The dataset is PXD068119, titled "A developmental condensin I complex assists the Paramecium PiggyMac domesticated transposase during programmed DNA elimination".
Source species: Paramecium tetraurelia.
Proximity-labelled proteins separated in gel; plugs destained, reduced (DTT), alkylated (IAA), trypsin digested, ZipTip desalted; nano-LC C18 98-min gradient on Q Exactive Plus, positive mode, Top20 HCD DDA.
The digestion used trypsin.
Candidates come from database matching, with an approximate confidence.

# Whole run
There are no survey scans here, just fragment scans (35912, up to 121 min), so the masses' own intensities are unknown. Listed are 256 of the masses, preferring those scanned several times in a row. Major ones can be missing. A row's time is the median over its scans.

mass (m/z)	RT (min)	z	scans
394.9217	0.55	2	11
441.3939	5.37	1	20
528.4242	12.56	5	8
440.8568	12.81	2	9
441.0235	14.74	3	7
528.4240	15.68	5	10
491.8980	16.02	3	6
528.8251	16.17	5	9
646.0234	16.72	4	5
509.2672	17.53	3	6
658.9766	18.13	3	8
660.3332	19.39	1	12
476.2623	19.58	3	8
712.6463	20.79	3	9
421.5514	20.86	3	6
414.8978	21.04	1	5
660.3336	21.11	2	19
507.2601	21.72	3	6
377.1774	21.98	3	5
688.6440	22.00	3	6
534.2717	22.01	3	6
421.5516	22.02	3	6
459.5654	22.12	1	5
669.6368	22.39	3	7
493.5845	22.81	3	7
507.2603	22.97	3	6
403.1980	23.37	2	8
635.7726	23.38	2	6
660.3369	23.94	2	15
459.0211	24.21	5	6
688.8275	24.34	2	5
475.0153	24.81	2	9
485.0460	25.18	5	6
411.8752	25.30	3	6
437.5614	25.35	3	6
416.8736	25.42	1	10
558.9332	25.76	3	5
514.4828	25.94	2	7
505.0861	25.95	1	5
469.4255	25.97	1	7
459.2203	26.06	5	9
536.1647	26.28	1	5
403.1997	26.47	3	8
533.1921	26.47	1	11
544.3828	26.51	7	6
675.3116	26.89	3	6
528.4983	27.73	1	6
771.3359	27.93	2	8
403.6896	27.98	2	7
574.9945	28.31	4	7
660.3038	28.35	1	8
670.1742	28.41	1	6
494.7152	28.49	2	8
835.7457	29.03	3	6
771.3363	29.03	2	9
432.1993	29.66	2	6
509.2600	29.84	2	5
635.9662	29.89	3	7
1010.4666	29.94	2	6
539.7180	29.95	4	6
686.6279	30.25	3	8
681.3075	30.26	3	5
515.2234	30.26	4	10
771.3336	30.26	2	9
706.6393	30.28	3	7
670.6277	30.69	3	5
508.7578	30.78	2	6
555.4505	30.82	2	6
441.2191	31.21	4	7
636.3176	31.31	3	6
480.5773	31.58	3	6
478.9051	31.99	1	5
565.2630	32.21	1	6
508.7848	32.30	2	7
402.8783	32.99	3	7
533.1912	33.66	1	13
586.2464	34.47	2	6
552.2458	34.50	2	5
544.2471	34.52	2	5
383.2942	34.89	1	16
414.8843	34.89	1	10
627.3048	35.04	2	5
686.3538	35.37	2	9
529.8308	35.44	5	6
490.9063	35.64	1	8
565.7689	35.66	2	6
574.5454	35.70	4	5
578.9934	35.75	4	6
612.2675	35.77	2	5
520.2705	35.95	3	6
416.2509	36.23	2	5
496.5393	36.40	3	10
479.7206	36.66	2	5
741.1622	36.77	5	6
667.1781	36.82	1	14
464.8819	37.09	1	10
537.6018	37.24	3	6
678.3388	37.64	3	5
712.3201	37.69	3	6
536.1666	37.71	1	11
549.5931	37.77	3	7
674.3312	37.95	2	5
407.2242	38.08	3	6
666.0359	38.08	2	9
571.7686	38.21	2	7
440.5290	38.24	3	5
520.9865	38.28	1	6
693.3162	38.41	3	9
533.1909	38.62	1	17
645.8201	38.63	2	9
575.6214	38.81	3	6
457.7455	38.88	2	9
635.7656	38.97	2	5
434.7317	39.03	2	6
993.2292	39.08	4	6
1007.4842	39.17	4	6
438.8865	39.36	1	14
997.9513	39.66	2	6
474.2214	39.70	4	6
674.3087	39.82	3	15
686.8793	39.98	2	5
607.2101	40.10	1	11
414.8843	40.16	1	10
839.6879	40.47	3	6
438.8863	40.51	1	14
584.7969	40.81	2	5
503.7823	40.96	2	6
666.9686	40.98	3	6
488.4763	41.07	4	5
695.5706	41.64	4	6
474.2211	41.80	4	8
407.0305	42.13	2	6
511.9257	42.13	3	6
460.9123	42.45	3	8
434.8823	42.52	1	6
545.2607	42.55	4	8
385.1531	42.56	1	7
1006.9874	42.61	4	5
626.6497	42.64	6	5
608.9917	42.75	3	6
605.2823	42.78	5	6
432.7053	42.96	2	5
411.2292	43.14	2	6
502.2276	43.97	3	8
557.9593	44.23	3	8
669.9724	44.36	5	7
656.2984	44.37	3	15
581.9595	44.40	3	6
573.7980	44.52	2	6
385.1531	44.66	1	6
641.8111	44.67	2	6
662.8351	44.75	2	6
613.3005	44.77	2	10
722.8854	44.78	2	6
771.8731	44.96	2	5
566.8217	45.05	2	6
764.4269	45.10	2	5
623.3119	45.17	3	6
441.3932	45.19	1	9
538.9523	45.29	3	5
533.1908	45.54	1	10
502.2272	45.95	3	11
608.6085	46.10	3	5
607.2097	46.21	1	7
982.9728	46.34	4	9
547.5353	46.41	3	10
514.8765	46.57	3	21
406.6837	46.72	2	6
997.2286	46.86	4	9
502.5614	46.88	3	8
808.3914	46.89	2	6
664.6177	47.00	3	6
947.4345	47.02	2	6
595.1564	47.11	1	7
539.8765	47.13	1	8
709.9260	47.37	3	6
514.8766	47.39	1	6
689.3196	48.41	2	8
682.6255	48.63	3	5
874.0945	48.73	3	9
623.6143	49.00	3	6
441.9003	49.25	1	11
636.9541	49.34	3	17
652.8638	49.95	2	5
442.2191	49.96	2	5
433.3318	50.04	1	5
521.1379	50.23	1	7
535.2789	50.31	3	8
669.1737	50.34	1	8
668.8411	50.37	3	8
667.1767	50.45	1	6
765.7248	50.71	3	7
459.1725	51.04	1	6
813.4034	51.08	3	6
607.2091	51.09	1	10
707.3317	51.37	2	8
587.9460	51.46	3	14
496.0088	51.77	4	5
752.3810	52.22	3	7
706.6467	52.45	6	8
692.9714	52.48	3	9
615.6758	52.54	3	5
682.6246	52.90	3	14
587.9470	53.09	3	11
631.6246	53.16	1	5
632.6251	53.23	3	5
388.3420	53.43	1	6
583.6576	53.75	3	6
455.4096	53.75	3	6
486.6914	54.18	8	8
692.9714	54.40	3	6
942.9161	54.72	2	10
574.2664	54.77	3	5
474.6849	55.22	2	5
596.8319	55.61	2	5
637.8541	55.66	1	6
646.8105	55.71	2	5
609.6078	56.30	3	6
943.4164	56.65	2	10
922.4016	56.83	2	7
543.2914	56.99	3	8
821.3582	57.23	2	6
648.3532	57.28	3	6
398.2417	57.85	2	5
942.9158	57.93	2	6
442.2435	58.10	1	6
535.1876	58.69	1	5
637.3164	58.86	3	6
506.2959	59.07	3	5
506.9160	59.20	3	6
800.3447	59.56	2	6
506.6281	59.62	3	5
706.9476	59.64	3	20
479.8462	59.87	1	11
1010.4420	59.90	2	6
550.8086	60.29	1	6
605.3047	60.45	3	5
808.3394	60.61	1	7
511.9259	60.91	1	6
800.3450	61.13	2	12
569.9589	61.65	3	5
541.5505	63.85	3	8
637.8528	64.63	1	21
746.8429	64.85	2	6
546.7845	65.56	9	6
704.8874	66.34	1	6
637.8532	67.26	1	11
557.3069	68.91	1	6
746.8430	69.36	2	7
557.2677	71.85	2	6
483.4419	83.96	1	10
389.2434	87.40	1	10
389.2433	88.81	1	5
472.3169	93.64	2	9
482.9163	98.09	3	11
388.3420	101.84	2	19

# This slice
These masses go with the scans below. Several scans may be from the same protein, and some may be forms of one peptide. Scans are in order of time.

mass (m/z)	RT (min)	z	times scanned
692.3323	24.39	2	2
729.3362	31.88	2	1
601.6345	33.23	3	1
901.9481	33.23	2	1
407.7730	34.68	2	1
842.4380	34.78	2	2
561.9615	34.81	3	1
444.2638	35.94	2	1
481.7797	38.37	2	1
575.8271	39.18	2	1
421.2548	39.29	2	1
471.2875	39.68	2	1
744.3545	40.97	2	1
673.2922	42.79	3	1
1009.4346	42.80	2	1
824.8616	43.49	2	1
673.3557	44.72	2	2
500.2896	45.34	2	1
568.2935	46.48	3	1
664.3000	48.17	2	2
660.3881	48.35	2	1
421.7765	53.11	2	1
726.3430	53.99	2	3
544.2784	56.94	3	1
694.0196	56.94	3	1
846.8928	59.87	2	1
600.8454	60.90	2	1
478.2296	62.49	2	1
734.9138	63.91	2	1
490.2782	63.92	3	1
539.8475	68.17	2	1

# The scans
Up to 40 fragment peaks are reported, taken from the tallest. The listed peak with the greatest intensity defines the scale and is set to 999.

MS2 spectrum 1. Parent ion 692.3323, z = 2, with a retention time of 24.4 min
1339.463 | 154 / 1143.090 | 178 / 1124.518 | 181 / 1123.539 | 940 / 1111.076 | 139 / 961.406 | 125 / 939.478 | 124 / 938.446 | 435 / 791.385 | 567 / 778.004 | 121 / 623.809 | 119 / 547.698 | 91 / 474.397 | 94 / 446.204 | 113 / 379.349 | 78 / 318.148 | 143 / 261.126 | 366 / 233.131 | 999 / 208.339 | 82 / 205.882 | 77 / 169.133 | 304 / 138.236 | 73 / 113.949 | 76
Explained peaks: 791.385 is y7+ | 938.446 is y8+ | 1123.539 is y10+ | 261.126 is b2+ | 318.148 is b3+ | 446.204 is b4+ | 233.131 is a2+
Match: M(+15.99)IGQFSQQETAK 0.90

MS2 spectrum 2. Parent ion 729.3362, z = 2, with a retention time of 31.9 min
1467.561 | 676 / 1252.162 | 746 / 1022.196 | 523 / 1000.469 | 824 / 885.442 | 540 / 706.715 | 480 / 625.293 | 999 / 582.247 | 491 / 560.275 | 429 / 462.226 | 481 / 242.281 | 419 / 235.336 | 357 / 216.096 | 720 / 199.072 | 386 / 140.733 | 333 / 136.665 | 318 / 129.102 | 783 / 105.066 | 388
Explained peaks: 462.226 is y4+ | 625.293 is y5+ | 885.442 is y7+ | 1000.469 is y8+ | 216.096 is b2+ | 129.102 is y1-H2O+ | 199.072 is b2-NH3+
Match: SQNQDFLYNSNK 0.90

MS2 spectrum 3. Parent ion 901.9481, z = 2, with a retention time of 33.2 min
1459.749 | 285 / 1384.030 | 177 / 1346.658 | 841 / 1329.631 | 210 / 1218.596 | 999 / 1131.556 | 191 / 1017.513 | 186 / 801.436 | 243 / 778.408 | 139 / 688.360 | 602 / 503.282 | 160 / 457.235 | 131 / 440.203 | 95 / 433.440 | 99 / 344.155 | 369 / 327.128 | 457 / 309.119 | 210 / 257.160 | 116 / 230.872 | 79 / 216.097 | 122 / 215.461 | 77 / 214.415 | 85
Explained peaks: 503.282 is y4+ | 688.360 is y6+ | 801.436 is y7+ | 1017.513 is y9+ | 1131.556 is y10+ | 1218.596 is y11+ | 1346.658 is y12+ | 1459.749 is y13+ | 216.097 is b2+ | 344.155 is b3+ | 457.235 is b4+ | 257.160 is y2-H2O+ | 1329.631 is y12-NH3+ | 327.128 is b3-NH3+
Match: QSQIQSNSEIGQDLQK 0.99

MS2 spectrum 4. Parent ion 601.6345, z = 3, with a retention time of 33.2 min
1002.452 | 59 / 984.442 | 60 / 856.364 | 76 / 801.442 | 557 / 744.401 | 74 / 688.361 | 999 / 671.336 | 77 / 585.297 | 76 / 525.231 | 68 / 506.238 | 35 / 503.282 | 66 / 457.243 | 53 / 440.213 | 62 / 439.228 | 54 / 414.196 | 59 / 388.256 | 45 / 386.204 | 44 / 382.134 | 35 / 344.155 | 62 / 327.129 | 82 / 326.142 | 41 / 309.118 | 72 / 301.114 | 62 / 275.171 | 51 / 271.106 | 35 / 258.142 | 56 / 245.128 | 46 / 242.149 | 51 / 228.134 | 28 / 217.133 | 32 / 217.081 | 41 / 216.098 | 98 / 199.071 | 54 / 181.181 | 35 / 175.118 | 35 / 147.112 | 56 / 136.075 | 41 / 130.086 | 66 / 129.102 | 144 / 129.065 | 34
The same neutral mass as scan 3, at another charge and at about the same time. The peaks in common include scan 3's b2+, b3+, b4+, y4+, y6+ and y7+.
Explained peaks: 147.112 is y1+ | 275.171 is y2+ | 388.256 is y3+ | 503.282 is y4+ | 688.361 is y6+ | 801.442 is y7+ | 216.098 is b2+ | 344.155 is b3+ | 457.243 is b4+ | 585.297 is b5+ | 1002.452 is b9+ | 129.102 is y1-H2O+ | 130.086 is y1-NH3+ | 258.142 is y2-NH3+ | 671.336 is y6-NH3+ | 199.071 is b2-NH3+ | 326.142 is b3-H2O+ | 327.129 is b3-NH3+ | 439.228 is b4-H2O+ | 440.213 is b4-NH3+ | 856.364 is b8-NH3+ | 984.442 is b9-H2O+ | 217.081 is int SE | 242.149 is int QI | 301.114 is int GQD | 414.196 is int IGQD
Match: QSQIQSNSEIGQDLQK 0.99

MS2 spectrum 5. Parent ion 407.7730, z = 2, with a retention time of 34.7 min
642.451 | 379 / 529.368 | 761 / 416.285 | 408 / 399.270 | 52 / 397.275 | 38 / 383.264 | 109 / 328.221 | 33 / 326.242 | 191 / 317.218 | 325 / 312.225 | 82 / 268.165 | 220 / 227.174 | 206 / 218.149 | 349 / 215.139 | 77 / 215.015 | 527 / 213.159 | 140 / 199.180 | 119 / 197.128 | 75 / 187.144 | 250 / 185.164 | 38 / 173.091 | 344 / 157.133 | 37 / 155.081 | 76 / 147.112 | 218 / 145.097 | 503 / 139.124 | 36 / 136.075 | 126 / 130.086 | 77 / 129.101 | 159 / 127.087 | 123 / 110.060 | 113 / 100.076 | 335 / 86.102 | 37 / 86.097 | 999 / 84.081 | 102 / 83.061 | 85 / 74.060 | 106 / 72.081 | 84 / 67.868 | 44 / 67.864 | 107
Explained peaks: 147.112 is y1+ | 218.149 is y2+ | 317.218 is y3+ | 416.285 is y4+ | 529.368 is y5+ | 642.451 is y6+ | 173.091 is b2+ | 129.101 is y1-H2O+ | 130.086 is y1-NH3+ | 155.081 is b2-H2O+ | 268.165 is b3-H2O+ | 145.097 is a2+ | 185.164 is int LV-CO | 187.144 is int TI-CO | 197.128 is int TI-H2O | 199.180 is int IL-CO | 213.159 is int LV | 215.139 is int TI | 227.174 is int IL | 312.225 is int LVV | 326.242 is int ILV | 328.221 is int TIL | 383.264 is int LVVA | 72.081 is imm(V) | 74.060 is imm(T) | 84.081 is imm(K-NH3) | 86.097 is imm(L/I)
Match: ATILVVAK 0.99

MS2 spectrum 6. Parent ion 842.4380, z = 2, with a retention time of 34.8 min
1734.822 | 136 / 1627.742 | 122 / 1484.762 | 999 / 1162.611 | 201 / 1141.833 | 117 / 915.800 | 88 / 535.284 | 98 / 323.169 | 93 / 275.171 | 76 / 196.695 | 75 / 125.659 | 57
Explained peaks: 275.171 is y2+ | 535.284 is y4+ | 1162.611 is y10+ | 1484.762 is y13+ | 323.169 is int PPQ
Match: QAPPQPLSQTTPYQK 0.90

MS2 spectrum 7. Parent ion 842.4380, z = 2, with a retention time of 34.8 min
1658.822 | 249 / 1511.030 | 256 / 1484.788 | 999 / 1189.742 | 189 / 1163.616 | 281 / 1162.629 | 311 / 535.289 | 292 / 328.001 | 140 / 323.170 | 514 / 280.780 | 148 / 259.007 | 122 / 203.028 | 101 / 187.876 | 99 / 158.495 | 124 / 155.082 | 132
The same precursor as scan 6 and at about the same time. The peaks in common include that scan's y4+, y10+ and y13+.
Explained peaks: 535.289 is y4+ | 1162.629 is y10+ | 1484.788 is y13+ | 323.170 is int PPQ
Match: QAPPQPLSQTTPYQK 0.60

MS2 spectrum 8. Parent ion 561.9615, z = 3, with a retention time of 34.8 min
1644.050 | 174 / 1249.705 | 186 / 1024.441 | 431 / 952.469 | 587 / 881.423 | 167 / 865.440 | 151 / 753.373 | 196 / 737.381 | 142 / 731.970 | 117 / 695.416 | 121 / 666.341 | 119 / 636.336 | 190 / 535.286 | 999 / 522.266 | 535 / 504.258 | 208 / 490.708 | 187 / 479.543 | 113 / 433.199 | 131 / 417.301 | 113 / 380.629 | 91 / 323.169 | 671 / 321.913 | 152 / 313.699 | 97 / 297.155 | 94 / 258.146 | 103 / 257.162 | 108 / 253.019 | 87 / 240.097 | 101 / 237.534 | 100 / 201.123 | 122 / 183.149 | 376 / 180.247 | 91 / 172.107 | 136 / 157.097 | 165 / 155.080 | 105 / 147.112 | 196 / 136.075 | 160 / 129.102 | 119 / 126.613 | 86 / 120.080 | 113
Explained peaks: 147.112 is y1+ | 535.286 is y4+ | 636.336 is y5+ | 737.381 is y6+ | 865.440 is y7+ | 952.469 is y8+ | 297.155 is b3+ | 522.266 is b5+ | 129.102 is y1-H2O+ | 257.162 is y2-H2O+ | 258.146 is y2-NH3+ | 504.258 is b5-H2O+ | 172.107 is a2+ | 201.123 is int LS | 323.169 is int PPQ | 136.075 is imm(Y)
Match: QAPPQPLSQTTPYQK 0.99

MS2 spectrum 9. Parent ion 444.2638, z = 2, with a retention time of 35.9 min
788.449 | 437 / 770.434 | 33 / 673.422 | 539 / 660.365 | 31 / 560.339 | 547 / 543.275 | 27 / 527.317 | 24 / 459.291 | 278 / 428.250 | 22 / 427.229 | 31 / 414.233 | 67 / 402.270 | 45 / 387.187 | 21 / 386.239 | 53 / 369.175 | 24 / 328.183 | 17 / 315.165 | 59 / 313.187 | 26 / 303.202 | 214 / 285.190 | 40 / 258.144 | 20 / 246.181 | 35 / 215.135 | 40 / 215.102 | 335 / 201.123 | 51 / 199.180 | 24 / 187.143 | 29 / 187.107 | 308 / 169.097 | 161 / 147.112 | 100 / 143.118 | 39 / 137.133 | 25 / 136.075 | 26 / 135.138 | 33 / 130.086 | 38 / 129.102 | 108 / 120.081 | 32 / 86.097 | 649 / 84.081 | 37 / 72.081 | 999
Explained peaks: 147.112 is y1+ | 459.291 is y4+ | 560.339 is y5+ | 673.422 is y6+ | 788.449 is y7+ | 215.102 is b2+ | 328.183 is b3+ | 129.102 is y1-H2O+ | 130.086 is y1-NH3+ | 201.123 is y2-NH3+ | 770.434 is y7-H2O+ | 187.107 is a2+ | 313.187 is int QIA | 414.233 is int TQIA | 72.081 is imm(V) | 84.081 is imm(K-NH3) | 86.097 is imm(L/I)
Match: VDITQIAK 0.99

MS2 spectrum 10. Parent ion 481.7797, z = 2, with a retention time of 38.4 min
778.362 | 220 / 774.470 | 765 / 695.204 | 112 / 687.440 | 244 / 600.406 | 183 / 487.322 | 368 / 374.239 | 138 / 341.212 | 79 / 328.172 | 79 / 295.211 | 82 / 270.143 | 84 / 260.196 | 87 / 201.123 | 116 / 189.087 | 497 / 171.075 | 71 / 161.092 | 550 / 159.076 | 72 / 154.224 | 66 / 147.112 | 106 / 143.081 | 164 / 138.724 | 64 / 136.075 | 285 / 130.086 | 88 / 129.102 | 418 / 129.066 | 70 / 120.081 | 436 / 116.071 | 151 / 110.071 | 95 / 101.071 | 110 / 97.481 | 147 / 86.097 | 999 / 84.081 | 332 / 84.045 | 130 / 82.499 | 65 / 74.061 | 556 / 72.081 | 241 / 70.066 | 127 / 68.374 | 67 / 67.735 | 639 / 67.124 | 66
Explained peaks: 147.112 is y1+ | 260.196 is y2+ | 374.239 is y3+ | 487.322 is y4+ | 600.406 is y5+ | 687.440 is y6+ | 774.470 is y7+ | 189.087 is b2+ | 129.102 is y1-H2O+ | 130.086 is y1-NH3+ | 171.075 is b2-H2O+ | 74.061 is a1+ | 161.092 is a2+ | 201.123 is int SL | 84.081 is imm(K-NH3) | 86.097 is imm(L/I)
Match: TSSSLLNLK 0.99

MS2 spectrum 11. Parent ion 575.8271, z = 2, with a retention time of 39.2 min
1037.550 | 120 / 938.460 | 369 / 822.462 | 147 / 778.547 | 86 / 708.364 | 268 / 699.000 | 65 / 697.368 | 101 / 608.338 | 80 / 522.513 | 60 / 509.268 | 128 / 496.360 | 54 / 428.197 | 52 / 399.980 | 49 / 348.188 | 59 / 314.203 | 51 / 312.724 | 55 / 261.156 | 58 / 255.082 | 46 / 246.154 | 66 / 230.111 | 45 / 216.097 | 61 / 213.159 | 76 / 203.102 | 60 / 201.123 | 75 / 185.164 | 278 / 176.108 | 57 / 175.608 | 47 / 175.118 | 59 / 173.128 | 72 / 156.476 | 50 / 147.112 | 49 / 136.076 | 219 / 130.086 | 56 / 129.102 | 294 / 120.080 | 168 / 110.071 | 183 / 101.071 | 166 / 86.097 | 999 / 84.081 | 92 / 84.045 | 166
Explained peaks: 147.112 is y1+ | 261.156 is y2+ | 509.268 is y4+ | 608.338 is y5+ | 822.462 is y7+ | 1037.550 is y9+ | 201.123 is b2+ | 129.102 is y1-H2O+ | 130.086 is y1-NH3+ | 173.128 is a2+ | 314.203 is int TIV | 348.188 is int VFT | 84.045 is imm(Q-NH3) | 84.081 is imm(K-NH3) | 86.097 is imm(L/I) | 101.071 is imm(Q) | 120.080 is imm(F)
Match: ISQTIVFTNK 0.99

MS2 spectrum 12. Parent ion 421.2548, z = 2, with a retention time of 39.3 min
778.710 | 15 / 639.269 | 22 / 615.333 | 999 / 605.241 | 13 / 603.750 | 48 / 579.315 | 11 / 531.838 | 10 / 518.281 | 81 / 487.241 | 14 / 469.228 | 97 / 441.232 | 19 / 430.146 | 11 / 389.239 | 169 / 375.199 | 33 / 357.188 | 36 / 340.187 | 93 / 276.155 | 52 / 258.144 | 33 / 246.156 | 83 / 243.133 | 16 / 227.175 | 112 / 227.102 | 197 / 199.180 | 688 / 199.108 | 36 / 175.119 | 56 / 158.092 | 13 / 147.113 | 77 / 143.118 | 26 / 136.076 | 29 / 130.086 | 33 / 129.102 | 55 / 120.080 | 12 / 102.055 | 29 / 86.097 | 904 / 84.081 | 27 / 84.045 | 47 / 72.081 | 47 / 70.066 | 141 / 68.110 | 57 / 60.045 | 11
Explained peaks: 147.113 is y1+ | 276.155 is y2+ | 389.239 is y3+ | 518.281 is y4+ | 615.333 is y5+ | 227.175 is b2+ | 129.102 is y1-H2O+ | 130.086 is y1-NH3+ | 258.144 is y2-H2O+ | 199.180 is a2+ | 199.108 is int PE-CO | 227.102 is int PE | 243.133 is int EL | 340.187 is int LPE | 469.228 is int PELE | 70.066 is imm(P) | 84.045 is imm(E-H2O) | 84.081 is imm(K-NH3) | 86.097 is imm(L/I) | 102.055 is imm(E)
Match: LLPELEK 0.98

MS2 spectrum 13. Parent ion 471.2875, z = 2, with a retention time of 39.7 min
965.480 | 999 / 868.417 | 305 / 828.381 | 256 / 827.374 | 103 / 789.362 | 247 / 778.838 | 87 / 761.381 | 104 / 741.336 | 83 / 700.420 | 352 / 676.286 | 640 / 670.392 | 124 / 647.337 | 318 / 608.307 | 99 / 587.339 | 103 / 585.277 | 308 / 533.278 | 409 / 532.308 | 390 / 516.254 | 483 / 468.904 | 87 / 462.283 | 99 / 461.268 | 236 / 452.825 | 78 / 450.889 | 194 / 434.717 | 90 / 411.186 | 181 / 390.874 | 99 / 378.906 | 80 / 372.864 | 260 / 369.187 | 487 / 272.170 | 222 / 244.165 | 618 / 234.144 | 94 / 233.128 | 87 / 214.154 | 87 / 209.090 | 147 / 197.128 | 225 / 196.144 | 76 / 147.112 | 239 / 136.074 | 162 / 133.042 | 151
Explained peaks: 147.112 is y1+ | 244.165 is y2+ | 587.339 is y5+ | 700.420 is y6+ | 214.154 is a2+ | 462.283 is parent-H2O++
Match: QILETLPK 0.95

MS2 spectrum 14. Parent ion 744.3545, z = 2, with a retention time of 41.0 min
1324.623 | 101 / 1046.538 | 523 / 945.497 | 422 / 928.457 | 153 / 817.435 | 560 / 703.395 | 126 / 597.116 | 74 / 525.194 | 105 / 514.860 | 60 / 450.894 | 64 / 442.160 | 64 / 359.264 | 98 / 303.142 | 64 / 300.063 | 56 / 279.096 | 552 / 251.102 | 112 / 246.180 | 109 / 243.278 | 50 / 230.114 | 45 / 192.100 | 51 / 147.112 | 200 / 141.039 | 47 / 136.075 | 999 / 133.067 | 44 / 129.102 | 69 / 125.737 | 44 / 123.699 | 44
Explained peaks: 147.112 is y1+ | 246.180 is y2+ | 359.264 is y3+ | 703.395 is y6+ | 817.435 is y7+ | 945.497 is y8+ | 1046.538 is y9+ | 1324.623 is y11+ | 279.096 is b2+ | 442.160 is b3+ | 129.102 is y1-H2O+ | 928.457 is y8-NH3+ | 525.194 is b4-H2O+ | 251.102 is a2+ | 230.114 is int TQ | 136.075 is imm(Y)
Match: YDYTQNTDQLVK 0.99

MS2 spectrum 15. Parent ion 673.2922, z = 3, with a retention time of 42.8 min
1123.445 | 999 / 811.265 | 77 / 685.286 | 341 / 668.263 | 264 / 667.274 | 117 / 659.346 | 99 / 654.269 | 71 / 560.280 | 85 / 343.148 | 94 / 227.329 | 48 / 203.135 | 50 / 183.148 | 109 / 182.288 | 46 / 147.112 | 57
Explained peaks: 147.112 is y1+ | 1123.445 is y9+ | 685.286 is b6+ | 667.274 is b6-H2O+ | 668.263 is b6-NH3+
Match: QNAENQPLPDEEDDEFK 0.60

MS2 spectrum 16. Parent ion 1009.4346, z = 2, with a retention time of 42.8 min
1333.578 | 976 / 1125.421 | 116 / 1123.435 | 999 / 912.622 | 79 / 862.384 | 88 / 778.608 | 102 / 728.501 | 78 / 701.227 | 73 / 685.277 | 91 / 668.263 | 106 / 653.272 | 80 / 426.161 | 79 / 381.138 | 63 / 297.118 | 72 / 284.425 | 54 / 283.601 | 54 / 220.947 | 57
Explained peaks: 653.272 is y5+ | 1123.435 is y9+ | 1333.578 is y11+ | 685.277 is b6+ | 297.118 is b3-NH3+ | 426.161 is b4-NH3+ | 668.263 is b6-NH3+ | 701.227 is int PDEEDD
Match: QNAENQPLPDEEDDEFK 0.60

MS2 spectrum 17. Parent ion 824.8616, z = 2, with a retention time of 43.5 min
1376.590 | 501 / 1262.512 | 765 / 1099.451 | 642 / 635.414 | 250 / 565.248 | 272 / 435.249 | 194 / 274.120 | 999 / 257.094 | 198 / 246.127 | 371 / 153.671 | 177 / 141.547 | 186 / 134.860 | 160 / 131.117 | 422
Explained peaks: 565.248 is y5+ | 1099.451 is y9+ | 1262.512 is y10+ | 274.120 is b2+ | 246.127 is a2+
Match: IC(+57.02)LYNYEQDSSEK 0.90

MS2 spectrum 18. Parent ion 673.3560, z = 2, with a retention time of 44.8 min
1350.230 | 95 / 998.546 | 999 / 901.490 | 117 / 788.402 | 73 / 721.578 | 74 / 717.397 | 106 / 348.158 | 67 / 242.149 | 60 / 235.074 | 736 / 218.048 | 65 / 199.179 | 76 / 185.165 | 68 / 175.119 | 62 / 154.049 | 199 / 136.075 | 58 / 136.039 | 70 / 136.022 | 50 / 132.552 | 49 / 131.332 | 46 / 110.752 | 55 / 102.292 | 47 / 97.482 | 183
Explained peaks: 788.402 is y7+ | 901.490 is y8+ | 998.546 is y9+ | 235.074 is b2+ | 348.158 is b3+ | 242.149 is int LQ
Match: SM(+15.99)IPLQDTPSIK 0.90

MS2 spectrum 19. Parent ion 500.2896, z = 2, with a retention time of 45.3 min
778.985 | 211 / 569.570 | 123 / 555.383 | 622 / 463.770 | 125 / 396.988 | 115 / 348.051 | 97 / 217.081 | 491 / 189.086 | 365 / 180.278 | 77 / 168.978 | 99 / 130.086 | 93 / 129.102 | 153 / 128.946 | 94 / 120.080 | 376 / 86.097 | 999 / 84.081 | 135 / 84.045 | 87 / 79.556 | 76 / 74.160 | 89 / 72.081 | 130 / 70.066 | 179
Explained peaks: 555.383 is y5+ | 217.081 is b2+ | 129.102 is y1-H2O+ | 130.086 is y1-NH3+ | 189.086 is a2+ | 70.066 is imm(P) | 72.081 is imm(V) | 84.045 is imm(E-H2O) | 84.081 is imm(K-NH3) | 86.097 is imm(L/I)
Match: SEIDPLVVK 0.90

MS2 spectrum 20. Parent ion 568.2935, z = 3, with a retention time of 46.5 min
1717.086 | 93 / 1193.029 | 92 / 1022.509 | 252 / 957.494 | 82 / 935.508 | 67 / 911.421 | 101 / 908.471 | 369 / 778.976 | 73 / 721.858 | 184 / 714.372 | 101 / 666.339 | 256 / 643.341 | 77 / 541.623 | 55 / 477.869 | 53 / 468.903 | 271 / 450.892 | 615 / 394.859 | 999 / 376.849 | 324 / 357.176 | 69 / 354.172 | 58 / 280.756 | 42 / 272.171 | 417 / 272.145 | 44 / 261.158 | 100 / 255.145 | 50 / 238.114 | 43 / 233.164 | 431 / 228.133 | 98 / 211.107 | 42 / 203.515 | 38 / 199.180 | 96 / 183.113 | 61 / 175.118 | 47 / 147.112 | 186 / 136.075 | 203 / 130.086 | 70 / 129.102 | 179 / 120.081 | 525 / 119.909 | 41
Explained peaks: 175.118 is y1+ | 272.171 is y2+ | 643.341 is y5+ | 714.372 is y6+ | 957.494 is y8+ | 721.858 is y12++ | 261.158 is b2+ | 255.145 is y2-NH3+ | 233.164 is a2+ | 120.081 is imm(F)
Match: IFLDEQDKAELEPR 0.90

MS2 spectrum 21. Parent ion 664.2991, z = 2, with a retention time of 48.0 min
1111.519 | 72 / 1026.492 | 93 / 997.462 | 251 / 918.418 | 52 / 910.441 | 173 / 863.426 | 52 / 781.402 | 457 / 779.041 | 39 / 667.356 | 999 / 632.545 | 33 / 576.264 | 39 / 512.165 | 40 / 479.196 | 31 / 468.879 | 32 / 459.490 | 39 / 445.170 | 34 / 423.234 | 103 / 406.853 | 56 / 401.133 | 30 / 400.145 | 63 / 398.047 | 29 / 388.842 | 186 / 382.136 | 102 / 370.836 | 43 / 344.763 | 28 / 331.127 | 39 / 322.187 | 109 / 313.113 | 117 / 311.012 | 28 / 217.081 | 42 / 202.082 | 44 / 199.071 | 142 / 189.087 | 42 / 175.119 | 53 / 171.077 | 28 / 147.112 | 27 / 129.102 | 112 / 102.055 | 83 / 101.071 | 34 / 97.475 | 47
Explained peaks: 175.119 is y1+ | 322.187 is y2+ | 423.234 is y3+ | 667.356 is y5+ | 781.402 is y6+ | 910.441 is y7+ | 997.462 is y8+ | 1111.519 is y9+ | 217.081 is b2+ | 331.127 is b3+ | 199.071 is b2-H2O+ | 313.113 is b3-H2O+ | 400.145 is b4-H2O+ | 401.133 is b4-NH3+ | 102.055 is a1+ | 189.087 is a2+ | 202.082 is int SN | 445.170 is int NSEN
Match: ESNSENPFTFR 0.99

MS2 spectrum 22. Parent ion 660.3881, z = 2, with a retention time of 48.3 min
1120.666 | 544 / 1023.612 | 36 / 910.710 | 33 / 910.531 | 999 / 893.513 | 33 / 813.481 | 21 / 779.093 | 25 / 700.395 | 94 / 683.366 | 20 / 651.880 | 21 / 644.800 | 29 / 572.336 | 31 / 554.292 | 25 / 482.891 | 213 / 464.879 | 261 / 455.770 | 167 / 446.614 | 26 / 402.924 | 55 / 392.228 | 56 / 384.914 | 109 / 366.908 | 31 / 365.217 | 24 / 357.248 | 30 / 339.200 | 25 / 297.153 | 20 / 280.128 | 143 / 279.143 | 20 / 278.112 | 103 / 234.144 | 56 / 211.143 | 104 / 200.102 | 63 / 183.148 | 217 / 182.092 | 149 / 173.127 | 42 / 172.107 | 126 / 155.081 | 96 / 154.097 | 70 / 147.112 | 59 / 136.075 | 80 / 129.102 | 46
Explained peaks: 147.112 is y1+ | 357.248 is y3+ | 572.336 is y5+ | 700.395 is y6+ | 813.481 is y7+ | 910.531 is y8+ | 455.770 is y8++ | 1023.612 is y9+ | 1120.666 is y10+ | 200.102 is b2+ | 297.153 is b3+ | 129.102 is y1-H2O+ | 683.366 is y6-NH3+ | 182.092 is b2-H2O+ | 279.143 is b3-H2O+ | 280.128 is b3-NH3+ | 392.228 is b4-H2O+ | 172.107 is a2+ | 183.148 is int PL-CO | 211.143 is int PL | 339.200 is int PLQ | 554.292 is int PLQQS
Match: QAPLPLQQSPLK 0.99

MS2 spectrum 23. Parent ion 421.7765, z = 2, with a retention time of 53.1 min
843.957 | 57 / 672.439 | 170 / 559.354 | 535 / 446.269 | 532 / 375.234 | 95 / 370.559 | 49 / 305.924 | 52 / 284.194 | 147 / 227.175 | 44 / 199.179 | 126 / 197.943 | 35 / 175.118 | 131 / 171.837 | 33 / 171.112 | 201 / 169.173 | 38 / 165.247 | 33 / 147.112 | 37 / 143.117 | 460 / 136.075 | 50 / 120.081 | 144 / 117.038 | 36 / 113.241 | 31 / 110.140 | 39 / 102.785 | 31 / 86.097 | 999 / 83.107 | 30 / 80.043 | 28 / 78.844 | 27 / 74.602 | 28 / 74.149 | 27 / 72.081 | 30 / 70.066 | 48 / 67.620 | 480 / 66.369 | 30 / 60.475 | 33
Explained peaks: 175.118 is y1+ | 375.234 is y3+ | 446.269 is y4+ | 559.354 is y5+ | 672.439 is y6+ | 171.112 is b2+ | 284.194 is b3+ | 143.117 is a2+ | 199.179 is int LL-CO | 227.175 is int LL | 86.097 is imm(L/I)
Match: GLLLASIR 0.98

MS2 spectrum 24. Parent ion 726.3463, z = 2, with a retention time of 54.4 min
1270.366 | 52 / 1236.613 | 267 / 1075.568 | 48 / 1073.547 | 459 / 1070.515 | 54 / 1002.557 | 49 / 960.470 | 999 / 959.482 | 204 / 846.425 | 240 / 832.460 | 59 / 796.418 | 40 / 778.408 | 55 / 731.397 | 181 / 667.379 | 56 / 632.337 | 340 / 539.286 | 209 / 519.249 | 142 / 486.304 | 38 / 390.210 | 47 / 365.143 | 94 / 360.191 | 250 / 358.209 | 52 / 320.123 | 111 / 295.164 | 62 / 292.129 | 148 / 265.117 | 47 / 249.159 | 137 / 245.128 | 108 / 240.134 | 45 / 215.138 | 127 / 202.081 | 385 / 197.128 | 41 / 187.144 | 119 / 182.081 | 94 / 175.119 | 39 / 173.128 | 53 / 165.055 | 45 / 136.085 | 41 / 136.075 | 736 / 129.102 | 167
Explained peaks: 182.081 is y1+ | 295.164 is y2+ | 539.286 is y4+ | 667.379 is y5+ | 796.418 is y6+ | 959.482 is y7+ | 202.081 is b2+ | 365.143 is b3+ | 778.408 is y6-H2O+ | 1070.515 is y8-NH3+ | 358.209 is int PFL | 486.304 is int KPFL | 136.075 is imm(Y)
Match: SNYQYEKPFLY 0.99

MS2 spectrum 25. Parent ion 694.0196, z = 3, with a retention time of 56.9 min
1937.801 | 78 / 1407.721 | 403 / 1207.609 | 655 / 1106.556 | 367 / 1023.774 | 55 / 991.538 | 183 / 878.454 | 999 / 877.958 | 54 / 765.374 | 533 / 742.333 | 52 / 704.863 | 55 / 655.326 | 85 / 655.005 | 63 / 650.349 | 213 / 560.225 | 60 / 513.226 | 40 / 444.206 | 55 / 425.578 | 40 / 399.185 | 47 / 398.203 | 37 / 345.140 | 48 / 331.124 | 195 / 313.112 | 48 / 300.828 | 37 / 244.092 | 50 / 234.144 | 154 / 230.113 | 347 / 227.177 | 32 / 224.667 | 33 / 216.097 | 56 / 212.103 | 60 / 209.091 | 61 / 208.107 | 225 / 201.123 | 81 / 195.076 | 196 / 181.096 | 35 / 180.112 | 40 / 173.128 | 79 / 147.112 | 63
Explained peaks: 147.112 is y1+ | 650.349 is y6+ | 765.374 is y7+ | 878.454 is y8+ | 991.538 is y9+ | 1106.556 is y10+ | 1207.609 is y11+ | 1407.721 is y13+ | 230.113 is b2+ | 345.140 is b3+ | 560.225 is b5+ | 212.103 is b2-H2O+ | 742.333 is b7-H2O+ | 173.128 is int IS-CO | 201.123 is int IS | 216.097 is int SQ | 227.177 is int IL | 244.092 is int QD | 313.112 is int QDS-H2O | 331.124 is int QDS | 444.206 is int DSQI
Match: TQDSQISITDILDSNSSKK 0.99

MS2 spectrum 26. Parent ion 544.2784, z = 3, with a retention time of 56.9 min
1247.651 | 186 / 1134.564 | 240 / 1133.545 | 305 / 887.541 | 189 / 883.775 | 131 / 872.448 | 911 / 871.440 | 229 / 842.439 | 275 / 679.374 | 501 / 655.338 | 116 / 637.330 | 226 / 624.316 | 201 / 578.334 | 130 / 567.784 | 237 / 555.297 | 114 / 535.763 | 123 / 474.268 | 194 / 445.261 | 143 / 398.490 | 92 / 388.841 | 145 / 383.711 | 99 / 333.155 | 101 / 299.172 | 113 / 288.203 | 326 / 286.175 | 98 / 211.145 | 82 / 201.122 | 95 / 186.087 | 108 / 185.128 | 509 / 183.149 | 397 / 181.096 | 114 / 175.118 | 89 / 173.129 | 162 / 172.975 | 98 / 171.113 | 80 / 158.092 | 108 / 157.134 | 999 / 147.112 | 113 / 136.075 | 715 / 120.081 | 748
Explained peaks: 147.112 is y1+ | 578.334 is y5+ | 679.374 is y6+ | 842.439 is y7+ | 186.087 is b2+ | 299.172 is b3+ | 555.297 is b5+ | 624.316 is b6-H2O+ | 158.092 is a2+ | 333.155 is int GQF | 120.081 is imm(F) | 136.075 is imm(Y)
Match: NAIQQSFYTGQFVK 0.99

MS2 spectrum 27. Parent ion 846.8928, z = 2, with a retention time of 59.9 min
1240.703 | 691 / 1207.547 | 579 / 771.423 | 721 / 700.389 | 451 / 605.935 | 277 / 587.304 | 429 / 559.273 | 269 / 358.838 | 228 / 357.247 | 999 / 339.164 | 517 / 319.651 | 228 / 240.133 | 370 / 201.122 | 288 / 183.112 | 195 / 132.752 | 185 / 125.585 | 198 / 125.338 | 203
Explained peaks: 357.247 is y3+ | 587.304 is y5+ | 700.389 is y6+ | 771.423 is y7+ | 1207.547 is y10+ | 339.164 is b3-H2O+ | 201.122 is a2+
Match: EVQEC(+57.02)EFAIDDPIK 0.90

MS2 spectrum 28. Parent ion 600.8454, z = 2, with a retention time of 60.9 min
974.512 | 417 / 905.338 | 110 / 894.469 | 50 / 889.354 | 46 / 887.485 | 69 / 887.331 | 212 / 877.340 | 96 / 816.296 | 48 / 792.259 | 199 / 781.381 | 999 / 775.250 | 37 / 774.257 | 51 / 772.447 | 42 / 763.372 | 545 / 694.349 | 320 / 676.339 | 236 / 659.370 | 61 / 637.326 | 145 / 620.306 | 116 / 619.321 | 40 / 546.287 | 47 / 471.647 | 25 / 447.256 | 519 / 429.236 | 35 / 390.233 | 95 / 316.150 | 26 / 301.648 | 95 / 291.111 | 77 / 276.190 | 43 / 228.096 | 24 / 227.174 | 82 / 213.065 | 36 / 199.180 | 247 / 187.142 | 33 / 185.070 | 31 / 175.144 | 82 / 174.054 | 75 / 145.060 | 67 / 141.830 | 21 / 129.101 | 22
Explained peaks: 546.287 is y5+ | 659.370 is y6+ | 772.447 is y7+ | 887.485 is y8+ | 974.512 is y9+ | 227.174 is b2+ | 429.236 is b4+ | 129.101 is y1-H2O+ | 199.180 is a2+
Match: LLSDIIEAAQK 0.99

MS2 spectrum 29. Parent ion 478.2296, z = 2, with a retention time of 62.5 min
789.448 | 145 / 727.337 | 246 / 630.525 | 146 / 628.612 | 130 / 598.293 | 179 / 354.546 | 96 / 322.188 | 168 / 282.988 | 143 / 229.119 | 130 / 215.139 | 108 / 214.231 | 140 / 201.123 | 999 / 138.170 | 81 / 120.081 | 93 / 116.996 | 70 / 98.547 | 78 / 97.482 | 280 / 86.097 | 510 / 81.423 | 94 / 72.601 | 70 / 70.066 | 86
Explained peaks: 322.188 is y2+ | 598.293 is y4+ | 727.337 is y5+ | 229.119 is b2+ | 201.123 is a2+ | 86.097 is imm(L/I) | 120.081 is imm(F)
Match: DLEFEFR 0.90

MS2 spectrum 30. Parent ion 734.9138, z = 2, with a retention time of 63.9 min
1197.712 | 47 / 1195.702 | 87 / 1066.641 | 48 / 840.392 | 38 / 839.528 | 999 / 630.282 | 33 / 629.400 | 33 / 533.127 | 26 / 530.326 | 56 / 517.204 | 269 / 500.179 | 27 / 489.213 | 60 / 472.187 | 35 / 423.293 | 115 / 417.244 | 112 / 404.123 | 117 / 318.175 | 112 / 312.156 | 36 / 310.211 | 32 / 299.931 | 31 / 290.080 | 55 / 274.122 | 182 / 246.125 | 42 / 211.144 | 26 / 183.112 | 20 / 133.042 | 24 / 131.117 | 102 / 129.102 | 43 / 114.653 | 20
Explained peaks: 318.175 is y3+ | 417.244 is y4+ | 530.326 is y5+ | 629.400 is y6+ | 839.528 is y8+ | 1066.641 is y10+ | 1195.702 is y11+ | 274.122 is b2+ | 517.204 is b4+ | 630.282 is b5+ | 129.102 is y1-H2O+ | 500.179 is b4-NH3+ | 246.125 is a2+ | 489.213 is a4+ | 211.144 is int IP | 290.080 is int C(+57.02)E | 310.211 is int PIV | 404.123 is int C(+57.02)EN | 423.293 is int IPIV | 133.042 is imm(C(cam))
Match: IC(+57.02)ENIPIVLVGNK 0.99

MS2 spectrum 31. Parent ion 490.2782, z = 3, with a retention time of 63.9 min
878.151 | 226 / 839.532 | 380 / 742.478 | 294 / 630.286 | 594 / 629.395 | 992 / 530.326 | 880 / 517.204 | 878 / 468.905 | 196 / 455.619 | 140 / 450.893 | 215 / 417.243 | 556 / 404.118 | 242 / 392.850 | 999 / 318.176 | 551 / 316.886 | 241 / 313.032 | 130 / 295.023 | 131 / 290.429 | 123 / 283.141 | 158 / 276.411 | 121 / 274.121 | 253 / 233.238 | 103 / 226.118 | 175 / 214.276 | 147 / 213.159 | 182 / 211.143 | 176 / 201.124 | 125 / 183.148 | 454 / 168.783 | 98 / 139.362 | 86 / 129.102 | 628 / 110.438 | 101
The same neutral mass as scan 30, in a different charge state and at about the same time. Recurring here: scan 30's b2+, b4+, b5+, y3+, y4+, y5+, y6+ and y8+.
Explained peaks: 318.176 is y3+ | 417.243 is y4+ | 530.326 is y5+ | 629.395 is y6+ | 742.478 is y7+ | 839.532 is y8+ | 274.121 is b2+ | 517.204 is b4+ | 630.286 is b5+ | 129.102 is y1-H2O+ | 183.148 is int IP-CO | 211.143 is int IP | 213.159 is int IV | 404.118 is int C(+57.02)EN
Match: IC(+57.02)ENIPIVLVGNK 0.99

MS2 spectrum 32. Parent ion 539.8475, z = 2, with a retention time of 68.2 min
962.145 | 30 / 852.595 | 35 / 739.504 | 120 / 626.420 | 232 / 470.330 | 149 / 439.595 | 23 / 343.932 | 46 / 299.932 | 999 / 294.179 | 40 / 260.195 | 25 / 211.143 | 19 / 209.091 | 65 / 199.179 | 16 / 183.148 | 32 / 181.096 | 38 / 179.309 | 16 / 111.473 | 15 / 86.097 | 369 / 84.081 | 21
Explained peaks: 260.195 is y2+ | 470.330 is y4+ | 626.420 is y6+ | 739.504 is y7+ | 852.595 is y8+ | 209.091 is b2-H2O+ | 183.148 is int PI-CO | 211.143 is int PI | 84.081 is imm(K-NH3) | 86.097 is imm(L/I)
Match: EPILGVPLIK 0.99

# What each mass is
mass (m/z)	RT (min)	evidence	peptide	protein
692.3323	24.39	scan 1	M(+15.99)IGQFSQQETAK	B box-type domain-containing protein (A0BGF5)
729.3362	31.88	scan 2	SQNQDFLYNSNK	C2H2-type domain-containing protein (A0DSU1)
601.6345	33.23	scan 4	QSQIQSNSEIGQDLQK	PiggyBac transposable element-derived protein domain-containing protein (A0DFJ7)
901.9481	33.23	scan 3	QSQIQSNSEIGQDLQK	PiggyBac transposable element-derived protein domain-containing protein (A0DFJ7)
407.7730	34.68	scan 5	ATILVVAK	40S ribosomal protein S7 (A0BE05)
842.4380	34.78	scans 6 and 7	QAPPQPLSQTTPYQK	B box-type domain-containing protein (A0BGF5)
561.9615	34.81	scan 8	QAPPQPLSQTTPYQK	B box-type domain-containing protein (A0BGF5)
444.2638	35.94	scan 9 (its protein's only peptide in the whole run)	VDITQIAK	E3 ubiquitin-protein ligase RNF170 (A0C852) (rests on one peptide)
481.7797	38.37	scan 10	TSSSLLNLK	C2H2-type domain-containing protein (A0DSU1)
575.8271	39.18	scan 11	ISQTIVFTNK	Uncharacterized protein (A0DLT7)
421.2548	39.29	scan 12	LLPELEK	40S ribosomal protein S7 (A0BE05)
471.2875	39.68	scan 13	QILETLPK	Citrate synthase (A0BSH2)
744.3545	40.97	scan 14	YDYTQNTDQLVK	RanBD1 domain-containing protein (A0D3K2)
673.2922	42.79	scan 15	QNAENQPLPDEEDDEFK (uncertain)	GTP-binding nuclear protein (Q3SDI8), if the peptide is right
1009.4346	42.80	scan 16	QNAENQPLPDEEDDEFK (uncertain)	GTP-binding nuclear protein (Q3SDI8), if the peptide is right
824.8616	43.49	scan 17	IC(+57.02)LYNYEQDSSEK	B box-type domain-containing protein (A0BGF5)
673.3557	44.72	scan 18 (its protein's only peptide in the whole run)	SM(+15.99)IPLQDTPSIK	Peptidase M1 leukotriene A4 hydrolase/aminopeptidase C-terminal domain-containing protein (A0CV66) (rests on one peptide)
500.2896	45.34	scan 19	SEIDPLVVK	Citrate synthase (A0BSH2)
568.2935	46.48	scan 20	IFLDEQDKAELEPR	40S ribosomal protein S7 (A0BE05)
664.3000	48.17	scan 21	ESNSENPFTFR	B box-type domain-containing protein (A0BGF5)
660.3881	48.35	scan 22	QAPLPLQQSPLK	B box-type domain-containing protein (A0BGF5)
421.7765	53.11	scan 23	GLLLASIR	3-methyl-2-oxobutanoate dehydrogenase (2-methylpropanoyl-transferring) (A0D0S8)
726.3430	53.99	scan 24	SNYQYEKPFLY	GTP-binding nuclear protein (Q3SDI8)
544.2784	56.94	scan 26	NAIQQSFYTGQFVK	RanBD1 domain-containing protein (A0D3K2)
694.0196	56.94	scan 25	TQDSQISITDILDSNSSKK	B box-type domain-containing protein (A0BGF5)
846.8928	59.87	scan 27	EVQEC(+57.02)EFAIDDPIK	PiggyBac transposable element-derived protein domain-containing protein (A0DFJ7)
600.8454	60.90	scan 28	LLSDIIEAAQK	Uncharacterized protein (A0CD93)
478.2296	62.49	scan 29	DLEFEFR	40S ribosomal protein S7 (A0BE05)
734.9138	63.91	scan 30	IC(+57.02)ENIPIVLVGNK	GTP-binding nuclear protein (Q3SDI8)
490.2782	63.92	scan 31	IC(+57.02)ENIPIVLVGNK	GTP-binding nuclear protein (Q3SDI8)
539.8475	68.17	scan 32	EPILGVPLIK	Uncharacterized protein (A0DLT7)

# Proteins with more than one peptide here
- Scans 1, 6, 8, 17, 21, 22 and 25: 6 peptides of B box-type domain-containing protein (GSPATT00028657001, A0BGF5). These scans cover residues 110-121, 314-332, 357-371, 385-396, 497-507 and 664-676 of its 719 residues. Scan 7 may belong here too.
- Scans 2 and 10: 2 peptides of C2H2-type domain-containing protein (GSPATT00019801001, A0DSU1). These scans cover residues 40-48 and 51-62 of its 174 residues.
- Scans 3, 4 and 27: 2 peptides of PiggyBac transposable element-derived protein domain-containing protein (GSPATT00016627001, A0DFJ7). These scans cover residues 52-65 and 1021-1036 of its 1065 residues.
- Scans 5, 12, 20 and 29: 4 peptides of 40S ribosomal protein S7 (GSPATT00027803001, A0BE05). These scans cover residues 74-80, 84-91, 147-160 and 175-181 of its 200 residues.
- Scans 11 and 32: 2 peptides of Uncharacterized protein (GSPATT00039636001, A0DLT7). These scans cover residues 203-212 and 1314-1323 of its 1433 residues.
- Scans 13 and 19: 2 peptides of Citrate synthase (GSPATT00031721001, A0BSH2). These scans cover residues 83-90 and 166-174 of its 419 residues.
- Scans 14 and 26: 2 peptides of RanBD1 domain-containing protein (GSPATT00013107001, A0D3K2). These scans cover residues 143-154 and 190-203 of its 271 residues.
- Scans 24, 30 and 31: 2 peptides of GTP-binding nuclear protein (ran_A14, Q3SDI8). These scans cover residues 113-125 and 155-165 of its 220 residues. Scans 15 and 16 may belong here too.